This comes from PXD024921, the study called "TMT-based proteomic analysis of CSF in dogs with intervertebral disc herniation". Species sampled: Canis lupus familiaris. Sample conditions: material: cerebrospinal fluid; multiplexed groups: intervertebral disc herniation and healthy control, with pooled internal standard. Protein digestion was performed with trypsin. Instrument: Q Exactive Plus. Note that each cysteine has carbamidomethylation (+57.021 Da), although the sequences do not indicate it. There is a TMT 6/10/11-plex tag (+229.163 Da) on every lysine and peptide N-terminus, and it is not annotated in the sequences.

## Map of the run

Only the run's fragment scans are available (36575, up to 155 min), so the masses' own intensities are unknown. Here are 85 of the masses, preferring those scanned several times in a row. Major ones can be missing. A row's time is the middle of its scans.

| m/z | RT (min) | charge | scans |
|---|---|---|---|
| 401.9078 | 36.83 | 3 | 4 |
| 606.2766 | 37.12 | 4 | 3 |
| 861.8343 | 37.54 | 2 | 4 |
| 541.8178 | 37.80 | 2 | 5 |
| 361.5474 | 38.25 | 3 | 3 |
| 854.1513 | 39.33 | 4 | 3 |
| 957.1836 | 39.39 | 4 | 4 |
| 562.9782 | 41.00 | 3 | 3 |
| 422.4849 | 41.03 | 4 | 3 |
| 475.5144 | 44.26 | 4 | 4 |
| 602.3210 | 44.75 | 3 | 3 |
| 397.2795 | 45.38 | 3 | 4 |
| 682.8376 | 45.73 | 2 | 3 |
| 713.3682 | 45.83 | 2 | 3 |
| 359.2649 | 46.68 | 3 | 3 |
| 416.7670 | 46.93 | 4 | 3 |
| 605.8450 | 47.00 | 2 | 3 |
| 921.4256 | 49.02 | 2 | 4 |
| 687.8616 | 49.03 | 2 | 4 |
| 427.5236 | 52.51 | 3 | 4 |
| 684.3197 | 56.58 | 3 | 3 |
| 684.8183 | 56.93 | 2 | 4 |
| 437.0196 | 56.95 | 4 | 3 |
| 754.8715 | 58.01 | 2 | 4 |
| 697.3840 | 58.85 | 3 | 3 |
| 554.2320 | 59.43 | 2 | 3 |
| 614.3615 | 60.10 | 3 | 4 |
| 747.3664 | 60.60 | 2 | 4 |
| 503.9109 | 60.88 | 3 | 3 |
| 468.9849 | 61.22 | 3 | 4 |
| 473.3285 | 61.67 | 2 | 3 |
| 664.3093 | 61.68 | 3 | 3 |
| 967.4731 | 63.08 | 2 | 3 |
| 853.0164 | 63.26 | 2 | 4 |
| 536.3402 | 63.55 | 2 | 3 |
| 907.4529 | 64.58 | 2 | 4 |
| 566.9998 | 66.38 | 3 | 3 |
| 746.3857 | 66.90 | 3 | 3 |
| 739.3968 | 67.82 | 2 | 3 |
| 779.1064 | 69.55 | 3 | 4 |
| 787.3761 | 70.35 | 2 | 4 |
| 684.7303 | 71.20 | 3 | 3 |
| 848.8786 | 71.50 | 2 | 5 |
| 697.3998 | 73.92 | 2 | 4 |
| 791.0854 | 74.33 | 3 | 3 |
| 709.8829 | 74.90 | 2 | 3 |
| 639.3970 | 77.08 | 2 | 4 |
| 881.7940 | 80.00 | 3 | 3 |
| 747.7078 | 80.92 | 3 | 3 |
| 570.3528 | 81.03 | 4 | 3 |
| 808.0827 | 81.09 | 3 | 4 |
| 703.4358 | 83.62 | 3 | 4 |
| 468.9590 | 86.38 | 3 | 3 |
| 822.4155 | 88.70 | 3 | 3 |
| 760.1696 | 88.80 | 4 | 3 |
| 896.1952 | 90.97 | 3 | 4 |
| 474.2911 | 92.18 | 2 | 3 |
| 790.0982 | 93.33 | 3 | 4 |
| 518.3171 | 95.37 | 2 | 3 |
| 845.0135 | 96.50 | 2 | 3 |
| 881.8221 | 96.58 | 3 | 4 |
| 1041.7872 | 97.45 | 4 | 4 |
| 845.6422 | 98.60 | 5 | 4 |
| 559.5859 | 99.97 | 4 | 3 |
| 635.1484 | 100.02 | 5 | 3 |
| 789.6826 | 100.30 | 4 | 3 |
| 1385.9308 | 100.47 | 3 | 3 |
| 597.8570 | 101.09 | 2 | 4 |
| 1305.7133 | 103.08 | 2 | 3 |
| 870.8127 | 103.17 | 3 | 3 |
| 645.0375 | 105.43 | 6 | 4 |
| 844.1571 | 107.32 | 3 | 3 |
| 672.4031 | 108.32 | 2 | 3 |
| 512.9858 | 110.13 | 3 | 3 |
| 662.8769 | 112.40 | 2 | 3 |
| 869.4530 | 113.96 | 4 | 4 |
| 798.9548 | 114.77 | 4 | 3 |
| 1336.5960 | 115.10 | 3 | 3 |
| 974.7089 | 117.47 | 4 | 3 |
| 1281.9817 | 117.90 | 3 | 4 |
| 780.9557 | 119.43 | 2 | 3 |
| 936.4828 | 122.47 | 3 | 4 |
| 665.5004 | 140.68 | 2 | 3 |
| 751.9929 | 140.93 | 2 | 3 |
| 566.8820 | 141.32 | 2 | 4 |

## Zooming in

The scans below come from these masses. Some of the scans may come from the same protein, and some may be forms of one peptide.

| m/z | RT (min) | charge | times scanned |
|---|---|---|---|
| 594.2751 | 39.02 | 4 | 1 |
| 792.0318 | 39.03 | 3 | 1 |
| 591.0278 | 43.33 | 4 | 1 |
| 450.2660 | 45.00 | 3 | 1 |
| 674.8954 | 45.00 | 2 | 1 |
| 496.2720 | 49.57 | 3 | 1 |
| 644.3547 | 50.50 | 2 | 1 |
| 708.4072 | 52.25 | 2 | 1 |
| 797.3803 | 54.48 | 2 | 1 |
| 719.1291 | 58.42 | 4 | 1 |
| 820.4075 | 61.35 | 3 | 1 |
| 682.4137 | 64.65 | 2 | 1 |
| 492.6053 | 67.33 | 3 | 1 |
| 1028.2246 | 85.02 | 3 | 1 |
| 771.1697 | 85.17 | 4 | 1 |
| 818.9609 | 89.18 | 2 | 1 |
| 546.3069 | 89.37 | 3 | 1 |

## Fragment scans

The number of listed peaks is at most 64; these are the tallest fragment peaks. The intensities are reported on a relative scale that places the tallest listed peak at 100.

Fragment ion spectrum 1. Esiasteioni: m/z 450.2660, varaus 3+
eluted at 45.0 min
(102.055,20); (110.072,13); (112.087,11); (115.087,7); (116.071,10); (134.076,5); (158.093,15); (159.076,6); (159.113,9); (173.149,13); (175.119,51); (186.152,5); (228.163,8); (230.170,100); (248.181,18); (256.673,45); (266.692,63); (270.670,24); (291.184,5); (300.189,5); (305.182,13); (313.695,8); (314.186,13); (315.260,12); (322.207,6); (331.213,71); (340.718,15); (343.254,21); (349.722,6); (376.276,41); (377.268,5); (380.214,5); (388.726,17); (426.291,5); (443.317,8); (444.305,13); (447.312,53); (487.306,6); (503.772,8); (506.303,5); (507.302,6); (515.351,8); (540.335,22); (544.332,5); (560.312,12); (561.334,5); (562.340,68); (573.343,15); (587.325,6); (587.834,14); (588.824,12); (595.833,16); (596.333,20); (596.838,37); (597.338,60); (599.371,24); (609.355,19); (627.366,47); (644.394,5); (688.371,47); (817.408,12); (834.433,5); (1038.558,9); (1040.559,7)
Annotated peaks: 175.12 = y1; 266.69 = y2²⁺; 331.21 = y3²⁺; 388.73 = y4²⁺; 503.77 = y6²⁺; 343.25 = b1; 444.31 = b2; 573.34 = b3; 688.37 = b4; 817.41 = b5; 587.83 = b6²⁺; 158.09 = y1-NH3; 515.35 = y2-NH3; 644.39 = y3-NH3; 322.21 = y3-H2O²⁺; 380.21 = y4-NH3²⁺; 426.29 = b2-H2O; 315.26 = a1; 102.06 = immonium E; 112.09 = immonium R-NH3; 230.17 = tag ion
Peptide: LTEDEKR
Est. probability: 0.99

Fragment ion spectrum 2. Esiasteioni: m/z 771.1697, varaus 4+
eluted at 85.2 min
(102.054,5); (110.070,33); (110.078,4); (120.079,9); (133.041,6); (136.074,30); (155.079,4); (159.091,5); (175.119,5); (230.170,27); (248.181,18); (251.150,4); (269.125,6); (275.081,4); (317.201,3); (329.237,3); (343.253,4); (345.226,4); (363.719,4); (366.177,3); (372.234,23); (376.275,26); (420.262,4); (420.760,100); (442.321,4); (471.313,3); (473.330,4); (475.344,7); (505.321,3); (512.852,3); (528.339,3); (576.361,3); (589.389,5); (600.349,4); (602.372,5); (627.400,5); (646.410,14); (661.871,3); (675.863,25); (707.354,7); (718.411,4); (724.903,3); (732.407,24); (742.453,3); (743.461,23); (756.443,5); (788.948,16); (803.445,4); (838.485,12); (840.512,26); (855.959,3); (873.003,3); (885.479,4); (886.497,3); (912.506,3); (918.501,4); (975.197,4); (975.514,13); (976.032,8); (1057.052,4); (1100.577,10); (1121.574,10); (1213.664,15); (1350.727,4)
Annotated peaks: 376.28 = y1; 475.34 = y2; 589.39 = y3; 646.41 = y4; 743.46 = y5; 372.23 = y5²⁺; 840.51 = y6; 420.76 = y6²⁺; 343.25 = b1; 471.31 = b2; 528.34 = b3; 627.40 = b4; 756.44 = b5; 885.48 = b6; 1100.58 = b8; 1213.66 = b9; 1350.73 = b10; 675.86 = b10²⁺; 732.41 = b11²⁺; 788.95 = b12²⁺; 838.49 = b13²⁺; 918.50 = b14²⁺; 975.51 = b15²⁺; 1057.05 = b16²⁺; 1121.57 = b17²⁺; 363.72 = y5-NH3²⁺; 251.15 = internal IH; 269.13 = internal PGN; 275.08 = internal CN; 366.18 = internal PPGN; 102.05 = immonium E; 110.07 = immonium H; 136.07 = immonium Y; 230.17 = tag ion
Peptide: LQGVEETNIHLLVCNYEPPGNVK
Est. probability: 0.99

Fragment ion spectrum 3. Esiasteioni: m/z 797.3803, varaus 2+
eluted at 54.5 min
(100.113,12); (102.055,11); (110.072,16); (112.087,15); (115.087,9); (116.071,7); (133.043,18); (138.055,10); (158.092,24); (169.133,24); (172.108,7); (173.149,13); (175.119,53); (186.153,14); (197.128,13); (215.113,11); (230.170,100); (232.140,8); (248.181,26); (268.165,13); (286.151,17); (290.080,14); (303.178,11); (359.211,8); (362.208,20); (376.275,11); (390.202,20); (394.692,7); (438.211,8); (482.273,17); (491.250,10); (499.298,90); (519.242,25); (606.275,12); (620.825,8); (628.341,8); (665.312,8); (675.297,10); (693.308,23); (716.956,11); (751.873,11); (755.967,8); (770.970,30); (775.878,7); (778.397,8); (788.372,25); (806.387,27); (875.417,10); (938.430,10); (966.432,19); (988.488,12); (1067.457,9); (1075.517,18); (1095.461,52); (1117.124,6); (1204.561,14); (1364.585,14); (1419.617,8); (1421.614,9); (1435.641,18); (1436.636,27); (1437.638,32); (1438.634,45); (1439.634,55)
Annotated peaks: 175.12 = y1; 232.14 = y2; 303.18 = y3; 499.30 = y5; 628.34 = y6; 788.37 = y7; 394.69 = y7²⁺; 988.49 = y9; 1075.52 = y10; 1204.56 = y11; 390.20 = b1; 519.24 = b2; 606.28 = b3; 693.31 = b4; 806.39 = b5; 1095.46 = b7; 158.09 = y1-NH3; 215.11 = y2-NH3; 286.15 = y3-NH3; 482.27 = y5-NH3; 675.30 = b4-H2O; 362.21 = a1; 491.25 = a2; 665.31 = a4; 778.40 = a5; 169.13 = internal PV-CO; 197.13 = internal PV; 268.17 = internal PVA; 290.08 = internal CE; 102.06 = immonium E; 112.09 = immonium R-NH3; 133.04 = immonium C(cam); 230.17 = tag ion
Peptide: CESSLCEPVAGR
Est. probability: 0.99

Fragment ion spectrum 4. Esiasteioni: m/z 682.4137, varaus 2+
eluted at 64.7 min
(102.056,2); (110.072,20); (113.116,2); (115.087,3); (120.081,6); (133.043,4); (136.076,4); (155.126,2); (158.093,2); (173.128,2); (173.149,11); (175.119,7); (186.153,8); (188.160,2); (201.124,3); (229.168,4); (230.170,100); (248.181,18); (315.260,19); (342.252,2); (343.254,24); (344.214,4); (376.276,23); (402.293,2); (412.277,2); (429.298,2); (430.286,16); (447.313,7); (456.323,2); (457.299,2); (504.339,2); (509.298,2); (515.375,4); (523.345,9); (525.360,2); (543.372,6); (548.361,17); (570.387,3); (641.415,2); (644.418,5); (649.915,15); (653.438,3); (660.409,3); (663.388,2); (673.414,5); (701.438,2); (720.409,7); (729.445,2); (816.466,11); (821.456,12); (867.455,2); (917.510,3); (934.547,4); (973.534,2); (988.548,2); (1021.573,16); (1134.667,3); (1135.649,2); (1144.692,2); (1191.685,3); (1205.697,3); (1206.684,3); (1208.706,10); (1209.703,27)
Annotated peaks: 376.28 = y1; 504.34 = y2; 720.41 = y4; 821.46 = y5; 934.55 = y6; 1021.57 = y7; 343.25 = b1; 430.29 = b2; 543.37 = b3; 644.42 = b4; 988.55 = b7; 917.51 = y6-NH3; 412.28 = b2-H2O; 525.36 = b3-H2O; 315.26 = a1; 402.29 = a2; 515.38 = a3; 673.41 = precursor-H2O²⁺; 230.17 = tag ion
Peptide: ISLTDTQK
Est. probability: 0.75

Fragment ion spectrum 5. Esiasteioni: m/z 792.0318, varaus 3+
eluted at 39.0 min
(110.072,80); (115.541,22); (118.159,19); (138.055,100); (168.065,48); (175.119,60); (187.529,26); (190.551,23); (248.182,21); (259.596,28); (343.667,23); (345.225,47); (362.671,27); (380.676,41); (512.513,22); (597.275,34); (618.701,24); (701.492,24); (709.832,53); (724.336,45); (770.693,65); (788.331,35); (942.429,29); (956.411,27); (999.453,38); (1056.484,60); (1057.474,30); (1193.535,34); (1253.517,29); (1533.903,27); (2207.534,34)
Annotated peaks: 175.12 = y1; 345.23 = y3; 942.43 = y9; 999.45 = y10; 1056.48 = y11; 1193.54 = y12; 597.28 = y12²⁺; 709.83 = y14²⁺; 788.33 = b4; 956.41 = b6; 724.34 = b4-CH4SO; 770.69 = precursor-CH4SO³⁺; 110.07 = immonium H
Peptide: M(+15.99)CNHPAPQHGGPPCAGDAVR
Est. probability: 0.90

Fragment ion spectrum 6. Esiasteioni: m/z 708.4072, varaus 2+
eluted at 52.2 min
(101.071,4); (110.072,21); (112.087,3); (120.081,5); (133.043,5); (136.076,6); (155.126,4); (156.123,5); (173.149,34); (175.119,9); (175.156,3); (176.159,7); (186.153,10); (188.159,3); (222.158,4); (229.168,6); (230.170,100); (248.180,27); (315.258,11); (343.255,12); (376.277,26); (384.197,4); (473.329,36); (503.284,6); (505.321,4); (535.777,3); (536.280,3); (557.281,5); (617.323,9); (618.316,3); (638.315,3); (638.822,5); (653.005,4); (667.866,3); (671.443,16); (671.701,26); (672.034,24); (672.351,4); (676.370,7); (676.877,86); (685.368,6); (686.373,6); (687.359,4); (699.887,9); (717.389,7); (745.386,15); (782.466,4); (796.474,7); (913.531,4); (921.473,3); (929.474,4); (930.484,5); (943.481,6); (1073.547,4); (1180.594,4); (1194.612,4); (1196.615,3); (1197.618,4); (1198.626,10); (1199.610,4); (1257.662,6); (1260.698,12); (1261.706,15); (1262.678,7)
Annotated peaks: 376.28 = y1; 473.33 = y2; 913.53 = y6; 1073.55 = y7; 343.26 = b1; 503.28 = b2; 617.32 = b3; 745.39 = b4; 943.48 = b6; 782.47 = y5-NH3; 315.26 = a1; 717.39 = a4; 699.89 = precursor-NH3²⁺; 101.07 = immonium Q; 133.04 = immonium C(cam); 230.17 = tag ion
Peptide: ICNQPTPK
Est. probability: 0.98

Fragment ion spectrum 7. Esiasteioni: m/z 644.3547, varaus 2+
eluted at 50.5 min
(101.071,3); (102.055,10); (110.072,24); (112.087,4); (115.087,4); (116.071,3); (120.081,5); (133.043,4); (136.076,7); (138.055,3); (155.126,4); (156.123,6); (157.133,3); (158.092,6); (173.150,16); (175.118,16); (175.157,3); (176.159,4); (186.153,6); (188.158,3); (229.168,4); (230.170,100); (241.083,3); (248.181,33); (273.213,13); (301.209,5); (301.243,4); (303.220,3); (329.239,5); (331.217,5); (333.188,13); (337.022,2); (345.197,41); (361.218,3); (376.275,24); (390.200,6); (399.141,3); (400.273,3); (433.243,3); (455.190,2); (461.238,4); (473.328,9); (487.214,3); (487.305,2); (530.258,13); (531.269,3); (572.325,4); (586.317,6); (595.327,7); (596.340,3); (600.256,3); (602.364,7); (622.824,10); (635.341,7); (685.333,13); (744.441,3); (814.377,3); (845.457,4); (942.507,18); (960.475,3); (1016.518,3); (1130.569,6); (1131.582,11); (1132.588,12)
Annotated peaks: 116.07 = y1; 473.33 = y2; 602.36 = y3; 845.46 = y5; 942.51 = y6; 345.20 = b1; 685.33 = b4; 814.38 = b5; 586.32 = b6²⁺; 635.34 = precursor-NH3²⁺; 101.07 = immonium Q; 102.06 = immonium E; 230.17 = tag ion
Peptide: DPQDEKP isolated at M+1
Est. probability: 0.95

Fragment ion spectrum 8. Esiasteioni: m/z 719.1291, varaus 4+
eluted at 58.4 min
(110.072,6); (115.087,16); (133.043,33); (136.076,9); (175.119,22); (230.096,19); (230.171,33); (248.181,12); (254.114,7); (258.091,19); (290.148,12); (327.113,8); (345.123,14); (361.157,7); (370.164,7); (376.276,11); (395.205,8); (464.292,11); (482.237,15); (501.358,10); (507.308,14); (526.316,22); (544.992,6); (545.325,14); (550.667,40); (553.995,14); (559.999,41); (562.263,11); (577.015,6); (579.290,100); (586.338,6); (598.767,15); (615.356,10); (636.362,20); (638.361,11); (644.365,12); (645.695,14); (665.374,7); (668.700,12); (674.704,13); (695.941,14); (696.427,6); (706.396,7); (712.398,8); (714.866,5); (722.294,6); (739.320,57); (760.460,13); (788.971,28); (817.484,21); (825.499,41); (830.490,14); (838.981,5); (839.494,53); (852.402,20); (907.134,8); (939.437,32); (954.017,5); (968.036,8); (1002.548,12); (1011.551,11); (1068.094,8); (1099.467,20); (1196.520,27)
Annotated peaks: 175.12 = y1; 395.21 = y3; 482.24 = y4; 579.29 = y5; 290.15 = y5²⁺; 739.32 = y6; 370.16 = y6²⁺; 852.40 = y7; 939.44 = y8; 1099.47 = y9; 1196.52 = y10; 598.77 = y10²⁺; 501.36 = b3²⁺; 695.94 = b6²⁺; 464.29 = b6³⁺; 760.46 = b7²⁺; 507.31 = b7³⁺; 788.97 = b8²⁺; 526.32 = b8³⁺; 839.49 = b9²⁺; 560.00 = b9³⁺; 968.04 = b11²⁺; 645.70 = b11³⁺; 1011.55 = b12²⁺; 674.70 = b12³⁺; 1068.09 = b13²⁺; 712.40 = b13³⁺; 562.26 = y5-NH3; 722.29 = y6-NH3; 361.16 = y6-H2O²⁺; 830.49 = b9-H2O²⁺; 1002.55 = b12-H2O²⁺; 714.87 = precursor-NH3⁴⁺; 230.10 = internal PC-CO; 258.09 = internal PC; 327.11 = internal PCS-H2O; 345.12 = internal PCS; 133.04 = immonium C(cam); 136.08 = immonium Y; 230.17 = tag ion
Peptide: GKKPYEEGTPCSLCPSGYR
Est. probability: 0.99

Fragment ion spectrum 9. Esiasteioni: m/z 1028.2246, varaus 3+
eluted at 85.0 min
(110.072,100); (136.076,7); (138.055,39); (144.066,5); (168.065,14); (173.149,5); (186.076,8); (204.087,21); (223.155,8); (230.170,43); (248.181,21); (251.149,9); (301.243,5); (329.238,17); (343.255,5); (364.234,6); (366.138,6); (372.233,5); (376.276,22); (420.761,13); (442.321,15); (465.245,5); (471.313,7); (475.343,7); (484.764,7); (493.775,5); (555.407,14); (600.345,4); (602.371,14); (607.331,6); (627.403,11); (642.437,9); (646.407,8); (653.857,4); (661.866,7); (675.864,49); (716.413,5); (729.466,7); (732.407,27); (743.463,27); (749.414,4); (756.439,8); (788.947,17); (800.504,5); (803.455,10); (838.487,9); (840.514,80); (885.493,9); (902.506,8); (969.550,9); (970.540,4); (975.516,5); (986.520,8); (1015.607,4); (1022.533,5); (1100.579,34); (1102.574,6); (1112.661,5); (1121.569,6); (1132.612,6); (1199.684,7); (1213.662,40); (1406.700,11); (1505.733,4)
Annotated peaks: 376.28 = y1; 475.34 = y2; 646.41 = y4; 743.46 = y5; 372.23 = y5²⁺; 840.51 = y6; 420.76 = y6²⁺; 969.55 = y7; 1132.61 = y8; 1406.70 = y10; 343.26 = b1; 471.31 = b2; 627.40 = b4; 756.44 = b5; 885.49 = b6; 1100.58 = b8; 1213.66 = b9; 675.86 = b10²⁺; 732.41 = b11²⁺; 788.95 = b12²⁺; 838.49 = b13²⁺; 975.52 = b15²⁺; 1121.57 = b17²⁺; 223.16 = internal IH-CO; 251.15 = internal IH; 364.23 = internal IHL; 465.25 = internal PPGNV; 110.07 = immonium H; 136.08 = immonium Y; 230.17 = tag ion
Peptide: LQGVEETNIHLLVCNYEPPGNVK isolated at M+1
Est. probability: 0.99

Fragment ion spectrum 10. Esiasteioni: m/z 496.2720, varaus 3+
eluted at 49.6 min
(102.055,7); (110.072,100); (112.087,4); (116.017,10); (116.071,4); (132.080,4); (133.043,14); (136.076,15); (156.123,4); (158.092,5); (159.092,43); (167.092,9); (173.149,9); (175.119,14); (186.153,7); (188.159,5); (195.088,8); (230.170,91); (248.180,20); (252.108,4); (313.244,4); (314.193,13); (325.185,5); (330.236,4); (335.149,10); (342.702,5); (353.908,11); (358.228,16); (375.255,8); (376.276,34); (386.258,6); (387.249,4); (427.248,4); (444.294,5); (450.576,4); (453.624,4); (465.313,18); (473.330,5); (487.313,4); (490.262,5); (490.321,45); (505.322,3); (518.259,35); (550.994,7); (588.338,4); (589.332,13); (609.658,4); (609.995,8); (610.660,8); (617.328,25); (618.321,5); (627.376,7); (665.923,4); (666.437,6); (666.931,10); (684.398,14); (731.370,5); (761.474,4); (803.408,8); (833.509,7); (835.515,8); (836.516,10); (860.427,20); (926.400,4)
Annotated peaks: 376.28 = y1; 490.32 = y2; 627.38 = y3; 314.19 = y3²⁺; 684.40 = y4; 342.70 = y4²⁺; 358.23 = b1; 518.26 = b2; 617.33 = b3; 803.41 = b4; 860.43 = b5; 330.24 = a1; 589.33 = a3; 490.26 = precursor-H2O³⁺; 167.09 = internal GH-CO; 195.09 = internal GH; 252.11 = internal HN; 110.07 = immonium H; 133.04 = immonium C(cam); 159.09 = immonium W; 230.17 = tag ion
Peptide: QCVWGHNK
Est. probability: 0.99

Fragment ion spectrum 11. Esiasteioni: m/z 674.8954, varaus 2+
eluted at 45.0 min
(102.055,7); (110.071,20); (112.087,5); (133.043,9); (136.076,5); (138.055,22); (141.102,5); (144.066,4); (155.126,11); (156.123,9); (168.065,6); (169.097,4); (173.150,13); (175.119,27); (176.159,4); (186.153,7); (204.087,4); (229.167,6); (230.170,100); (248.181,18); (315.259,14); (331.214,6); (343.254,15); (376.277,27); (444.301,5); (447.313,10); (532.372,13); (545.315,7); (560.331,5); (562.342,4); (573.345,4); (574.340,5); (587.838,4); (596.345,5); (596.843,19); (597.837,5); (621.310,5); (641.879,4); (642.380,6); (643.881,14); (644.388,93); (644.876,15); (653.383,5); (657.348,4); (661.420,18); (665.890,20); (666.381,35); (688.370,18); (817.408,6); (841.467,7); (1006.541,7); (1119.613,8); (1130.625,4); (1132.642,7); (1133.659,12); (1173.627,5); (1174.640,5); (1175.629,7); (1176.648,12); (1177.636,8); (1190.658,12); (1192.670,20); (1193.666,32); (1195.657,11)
Same neutral mass as scan 1, at another charge and at about the same time. Shared peaks include scan 1's b1, b2, b3, b4, b5, b6²⁺ and y1.
Annotated peaks: 175.12 = y1; 532.37 = y2; 661.42 = y3; 1006.54 = y6; 343.25 = b1; 444.30 = b2; 573.35 = b3; 688.37 = b4; 817.41 = b5; 587.84 = b6²⁺; 644.39 = y3-NH3; 315.26 = a1; 665.89 = precursor-H2O²⁺; 666.38 = precursor-NH3²⁺; 102.06 = immonium E; 112.09 = immonium R-NH3; 230.17 = tag ion
Peptide: LTEDEKR
Est. probability: 0.98

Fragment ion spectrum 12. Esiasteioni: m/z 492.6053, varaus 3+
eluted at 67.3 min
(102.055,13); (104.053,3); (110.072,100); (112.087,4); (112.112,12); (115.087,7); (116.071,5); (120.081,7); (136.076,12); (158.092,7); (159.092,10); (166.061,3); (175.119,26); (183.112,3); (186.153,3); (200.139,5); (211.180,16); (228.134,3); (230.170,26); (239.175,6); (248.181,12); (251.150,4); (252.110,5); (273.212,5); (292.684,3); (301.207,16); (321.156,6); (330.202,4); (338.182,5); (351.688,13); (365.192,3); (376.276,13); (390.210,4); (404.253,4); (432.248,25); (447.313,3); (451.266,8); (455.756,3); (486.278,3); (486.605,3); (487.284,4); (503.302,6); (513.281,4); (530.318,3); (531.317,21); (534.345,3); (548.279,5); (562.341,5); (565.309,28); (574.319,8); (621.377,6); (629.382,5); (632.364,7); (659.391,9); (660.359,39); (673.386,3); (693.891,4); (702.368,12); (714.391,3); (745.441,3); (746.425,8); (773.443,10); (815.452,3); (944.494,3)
Annotated peaks: 175.12 = y1; 338.18 = y2; 451.27 = y3; 565.31 = y4; 702.37 = y5; 351.69 = y5²⁺; 815.45 = y6; 944.49 = y7; 301.21 = b1; 432.25 = b2; 531.32 = b3; 660.36 = b4; 773.44 = b5; 455.76 = b6²⁺; 158.09 = y1-NH3; 321.16 = y2-NH3; 548.28 = y4-NH3; 513.28 = y8-H2O²⁺; 273.21 = a1; 404.25 = a2; 632.36 = a4; 200.14 = internal NL-CO; 228.13 = internal NL; 251.15 = internal LH; 252.11 = internal HN; 365.19 = internal LHN; 102.06 = immonium E; 104.05 = immonium M; 110.07 = immonium H; 112.09 = immonium R-NH3; 136.08 = immonium Y; 230.17 = tag ion
Peptide: AMVELHNLYR isolated at M+1
Est. probability: 0.99

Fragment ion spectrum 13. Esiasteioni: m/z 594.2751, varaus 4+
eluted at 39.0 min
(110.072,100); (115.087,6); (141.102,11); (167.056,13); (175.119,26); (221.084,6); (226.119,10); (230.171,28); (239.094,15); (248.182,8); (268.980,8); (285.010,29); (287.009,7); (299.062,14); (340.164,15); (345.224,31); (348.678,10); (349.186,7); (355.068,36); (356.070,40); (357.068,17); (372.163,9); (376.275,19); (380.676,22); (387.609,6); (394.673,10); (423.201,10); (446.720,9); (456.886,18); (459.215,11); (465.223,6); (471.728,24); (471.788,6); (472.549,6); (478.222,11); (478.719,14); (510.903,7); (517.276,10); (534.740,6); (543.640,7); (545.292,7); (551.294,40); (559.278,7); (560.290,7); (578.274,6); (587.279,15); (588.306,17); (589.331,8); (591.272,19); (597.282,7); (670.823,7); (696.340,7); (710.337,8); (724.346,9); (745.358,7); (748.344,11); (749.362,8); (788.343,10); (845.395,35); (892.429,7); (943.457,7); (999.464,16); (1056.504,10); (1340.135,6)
The same neutral mass as scan 5, at another charge and at about the same time. Shared peaks include that scan's b4, y1, y3, y10, y11 and y12²⁺.
Annotated peaks: 175.12 = y1; 345.22 = y3; 517.28 = y5; 588.31 = y6; 748.34 = y7; 845.40 = y8; 423.20 = y8²⁺; 471.73 = y9²⁺; 999.46 = y10; 1056.50 = y11; 597.28 = y12²⁺; 745.36 = y15²⁺; 788.34 = b4; 394.67 = b4²⁺; 478.72 = b6²⁺; 591.27 = b8²⁺; 459.22 = b10³⁺; 478.22 = b11³⁺; 587.28 = b3-CH4SO; 724.35 = b4-CH4SO; 892.43 = b6-CH4SO; 578.27 = precursor-CH4SO⁴⁺; 226.12 = internal PQ; 110.07 = immonium H; 230.17 = tag ion
Peptide: M(+15.99)CNHPAPQHGGPPCAGDAVR
Est. probability: 0.99

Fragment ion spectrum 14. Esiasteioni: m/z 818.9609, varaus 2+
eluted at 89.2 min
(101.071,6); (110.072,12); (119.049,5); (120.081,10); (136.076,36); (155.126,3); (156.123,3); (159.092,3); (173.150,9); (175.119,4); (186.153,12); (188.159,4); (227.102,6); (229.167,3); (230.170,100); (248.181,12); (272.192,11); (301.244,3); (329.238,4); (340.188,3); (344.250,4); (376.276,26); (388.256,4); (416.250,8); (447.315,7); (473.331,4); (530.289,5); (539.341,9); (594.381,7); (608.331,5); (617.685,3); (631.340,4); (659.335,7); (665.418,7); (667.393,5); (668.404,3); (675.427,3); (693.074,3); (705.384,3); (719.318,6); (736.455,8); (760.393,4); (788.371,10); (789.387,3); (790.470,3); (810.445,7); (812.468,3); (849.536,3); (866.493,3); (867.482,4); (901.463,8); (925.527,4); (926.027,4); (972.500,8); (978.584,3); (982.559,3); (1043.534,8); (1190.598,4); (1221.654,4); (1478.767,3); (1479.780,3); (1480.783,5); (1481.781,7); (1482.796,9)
Annotated peaks: 376.28 = y1; 447.32 = y2; 594.38 = y3; 665.42 = y4; 736.46 = y5; 849.54 = y6; 978.58 = y7; 1221.65 = y9; 416.25 = b1; 530.29 = b2; 659.34 = b3; 788.37 = b4; 901.46 = b5; 972.50 = b6; 1043.53 = b7; 1190.60 = b8; 388.26 = a1; 631.34 = a3; 810.45 = precursor-NH3²⁺; 120.08 = immonium F; 159.09 = immonium W; 230.17 = tag ion
Peptide: WNEELAAFAK
Est. probability: 0.99

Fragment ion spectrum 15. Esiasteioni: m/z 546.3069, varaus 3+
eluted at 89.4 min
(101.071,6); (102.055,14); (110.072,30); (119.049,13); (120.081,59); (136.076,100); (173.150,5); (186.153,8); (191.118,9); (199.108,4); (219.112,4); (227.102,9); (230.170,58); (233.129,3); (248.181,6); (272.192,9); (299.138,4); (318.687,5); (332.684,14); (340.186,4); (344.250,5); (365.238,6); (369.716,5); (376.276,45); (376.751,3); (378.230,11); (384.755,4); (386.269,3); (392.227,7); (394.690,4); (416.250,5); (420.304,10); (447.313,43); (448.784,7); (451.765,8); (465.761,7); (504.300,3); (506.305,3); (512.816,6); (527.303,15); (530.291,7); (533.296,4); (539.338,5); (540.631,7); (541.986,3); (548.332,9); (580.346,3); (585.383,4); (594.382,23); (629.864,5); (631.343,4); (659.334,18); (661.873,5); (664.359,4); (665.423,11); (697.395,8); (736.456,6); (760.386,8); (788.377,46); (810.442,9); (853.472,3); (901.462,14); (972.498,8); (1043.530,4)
The same neutral mass as scan 14, at another charge and at about the same time. The peaks in common include scan 14's b5, b6, b7, y1, y2, y3, y4 and y5.
Annotated peaks: 376.28 = y1; 447.31 = y2; 594.38 = y3; 665.42 = y4; 736.46 = y5; 416.25 = b1; 530.29 = b2; 659.33 = b3; 788.38 = b4; 901.46 = b5; 972.50 = b6; 1043.53 = b7; 631.34 = a3; 760.39 = a4; 540.63 = precursor-NH3³⁺; 102.06 = immonium E; 120.08 = immonium F; 230.17 = tag ion
Peptide: WNEELAAFAK
Est. probability: 0.99

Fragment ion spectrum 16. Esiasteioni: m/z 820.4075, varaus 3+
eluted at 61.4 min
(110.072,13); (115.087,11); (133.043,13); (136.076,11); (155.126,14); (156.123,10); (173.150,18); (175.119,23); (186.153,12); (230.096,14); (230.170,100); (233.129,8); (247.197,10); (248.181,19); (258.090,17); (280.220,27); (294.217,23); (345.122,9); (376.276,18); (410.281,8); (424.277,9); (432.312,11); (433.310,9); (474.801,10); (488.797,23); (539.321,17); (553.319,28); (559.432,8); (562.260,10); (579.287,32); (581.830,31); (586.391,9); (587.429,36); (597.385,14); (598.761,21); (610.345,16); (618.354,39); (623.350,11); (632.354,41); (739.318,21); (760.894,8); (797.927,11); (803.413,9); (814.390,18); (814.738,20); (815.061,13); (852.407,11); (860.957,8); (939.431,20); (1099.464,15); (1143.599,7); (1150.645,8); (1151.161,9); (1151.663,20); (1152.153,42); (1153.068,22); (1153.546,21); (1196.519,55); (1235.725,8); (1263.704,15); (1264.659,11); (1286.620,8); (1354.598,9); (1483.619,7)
Relative to scan 8, the neutral mass is about 414.29 Da lighter. Recurring here: scan 8's y1, y5, y6, y7, y8, y9, y10 and y10²⁺. Shifted by that mass, divided by the ion's charge: that scan's b3²⁺ to 294.22 (b1²⁺ here), b6²⁺ to 488.80 (b4²⁺ here), b7²⁺ to 553.32 (b5²⁺ here), b8²⁺ to 581.83 (b6²⁺ here), b9²⁺ to 632.35 (b7²⁺ here).
Annotated peaks: 175.12 = y1; 579.29 = y5; 739.32 = y6; 852.41 = y7; 939.43 = y8; 1099.46 = y9; 1196.52 = y10; 598.76 = y10²⁺; 1354.60 = y12; 1483.62 = y13; 587.43 = b1; 294.22 = b1²⁺; 424.28 = b3²⁺; 488.80 = b4²⁺; 553.32 = b5²⁺; 581.83 = b6²⁺; 1263.70 = b7; 632.35 = b7²⁺; 760.89 = b9²⁺; 860.96 = b11²⁺; 562.26 = y5-NH3; 623.35 = b7-H2O²⁺; 559.43 = a1; 814.74 = precursor-NH3³⁺; 230.10 = internal PC-CO; 258.09 = internal PC; 345.12 = internal PCS; 133.04 = immonium C(cam); 136.08 = immonium Y; 230.17 = tag ion
Peptide: KPYEEGTPCSLCPSGYR
Est. probability: 0.99

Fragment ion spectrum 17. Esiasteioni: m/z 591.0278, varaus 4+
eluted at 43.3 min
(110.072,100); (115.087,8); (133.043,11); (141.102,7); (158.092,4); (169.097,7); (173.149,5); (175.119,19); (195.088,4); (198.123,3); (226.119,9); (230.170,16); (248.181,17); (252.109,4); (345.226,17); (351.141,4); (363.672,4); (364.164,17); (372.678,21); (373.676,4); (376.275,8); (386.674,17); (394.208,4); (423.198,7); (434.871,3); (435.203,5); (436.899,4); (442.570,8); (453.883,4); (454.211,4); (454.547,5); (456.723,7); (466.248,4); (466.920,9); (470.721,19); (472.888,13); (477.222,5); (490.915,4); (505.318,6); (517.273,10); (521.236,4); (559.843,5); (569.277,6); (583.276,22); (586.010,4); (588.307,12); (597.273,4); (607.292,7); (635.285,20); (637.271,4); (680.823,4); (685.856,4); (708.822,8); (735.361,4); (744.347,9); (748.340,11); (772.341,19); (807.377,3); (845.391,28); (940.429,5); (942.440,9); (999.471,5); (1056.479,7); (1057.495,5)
Annotated peaks: 175.12 = y1; 345.23 = y3; 517.27 = y5; 588.31 = y6; 748.34 = y7; 845.39 = y8; 423.20 = y8²⁺; 942.44 = y9; 999.47 = y10; 1056.48 = y11; 597.27 = y12²⁺; 521.24 = b2; 635.29 = b3; 772.34 = b4; 386.67 = b4²⁺; 435.20 = b5²⁺; 940.43 = b6; 470.72 = b6²⁺; 583.28 = b8²⁺; 434.87 = b9³⁺; 453.88 = b10³⁺; 708.82 = b11²⁺; 472.89 = b11³⁺; 158.09 = y1-NH3; 607.29 = a3; 744.35 = a4; 586.01 = precursor-NH3⁴⁺; 141.10 = internal PA-CO; 169.10 = internal PA; 195.09 = internal HG; 198.12 = internal PQ-CO; 226.12 = internal PQ; 252.11 = internal NH; 394.21 = internal PAPQ; 477.22 = internal PQHGG; 110.07 = immonium H; 133.04 = immonium C(cam); 230.17 = tag ion
Peptide: MCNHPAPQHGGPPCAGDAVR isolated at M+3
Est. probability: 0.99

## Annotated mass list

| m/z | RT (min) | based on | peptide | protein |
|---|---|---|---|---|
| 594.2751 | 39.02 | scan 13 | M(+15.99)CNHPAPQHGGPPCAGDAVR | Complement factor properdin (A0A8C0T237) |
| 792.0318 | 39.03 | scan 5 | M(+15.99)CNHPAPQHGGPPCAGDAVR | Complement factor properdin (A0A8C0T237) |
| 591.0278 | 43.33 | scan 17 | MCNHPAPQHGGPPCAGDAVR isolated at M+3 | Complement factor properdin (A0A8C0T237) |
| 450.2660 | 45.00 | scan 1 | LTEDEKR | Peptidase inhibitor 16 (A0A8C0N1F9) |
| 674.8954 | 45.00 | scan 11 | LTEDEKR | Peptidase inhibitor 16 (A0A8C0N1F9) |
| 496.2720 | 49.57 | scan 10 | QCVWGHNK | Peptidase inhibitor 16 (A0A8C0N1F9) |
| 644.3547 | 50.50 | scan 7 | DPQDEKP isolated at M+1 | Complement factor properdin (A0A8C0T237) |
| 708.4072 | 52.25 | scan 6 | ICNQPTPK | Complement factor properdin (A0A8C0T237) |
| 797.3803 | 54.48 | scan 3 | CESSLCEPVAGR | Peptidase inhibitor 16 (A0A8C0N1F9) |
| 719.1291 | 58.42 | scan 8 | GKKPYEEGTPCSLCPSGYR | Peptidase inhibitor 16 (A0A8C0N1F9) |
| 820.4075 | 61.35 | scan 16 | KPYEEGTPCSLCPSGYR | Peptidase inhibitor 16 (A0A8C0N1F9) |
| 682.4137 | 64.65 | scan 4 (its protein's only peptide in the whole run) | ISLTDTQK (uncertain) | SPX, if the peptide is right (rests on one peptide) |
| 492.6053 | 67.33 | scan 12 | AMVELHNLYR isolated at M+1 | Peptidase inhibitor 16 (A0A8C0N1F9) |
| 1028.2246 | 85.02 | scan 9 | LQGVEETNIHLLVCNYEPPGNVK isolated at M+1 | Peptidase inhibitor 16 (A0A8C0N1F9) |
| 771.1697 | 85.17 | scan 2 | LQGVEETNIHLLVCNYEPPGNVK | Peptidase inhibitor 16 (A0A8C0N1F9) |
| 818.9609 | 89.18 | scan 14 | WNEELAAFAK | Peptidase inhibitor 16 (A0A8C0N1F9) |
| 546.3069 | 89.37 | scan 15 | WNEELAAFAK | Peptidase inhibitor 16 (A0A8C0N1F9) |

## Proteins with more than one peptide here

- Scans 1, 2, 3, 8, 9, 10, 11, 12, 14, 15 and 16: 8 peptides of Peptidase inhibitor 16 (A0A8C0N1F9). These scans cover residues 25-41, 56-65, 70-77 and 147-200 of its 458 residues.
- Scans 5, 6, 7, 13 and 17: 3 peptides of Complement factor properdin (A0A8C0T237). These scans cover residues 187-194, 308-327 and 487-493 of its 493 residues.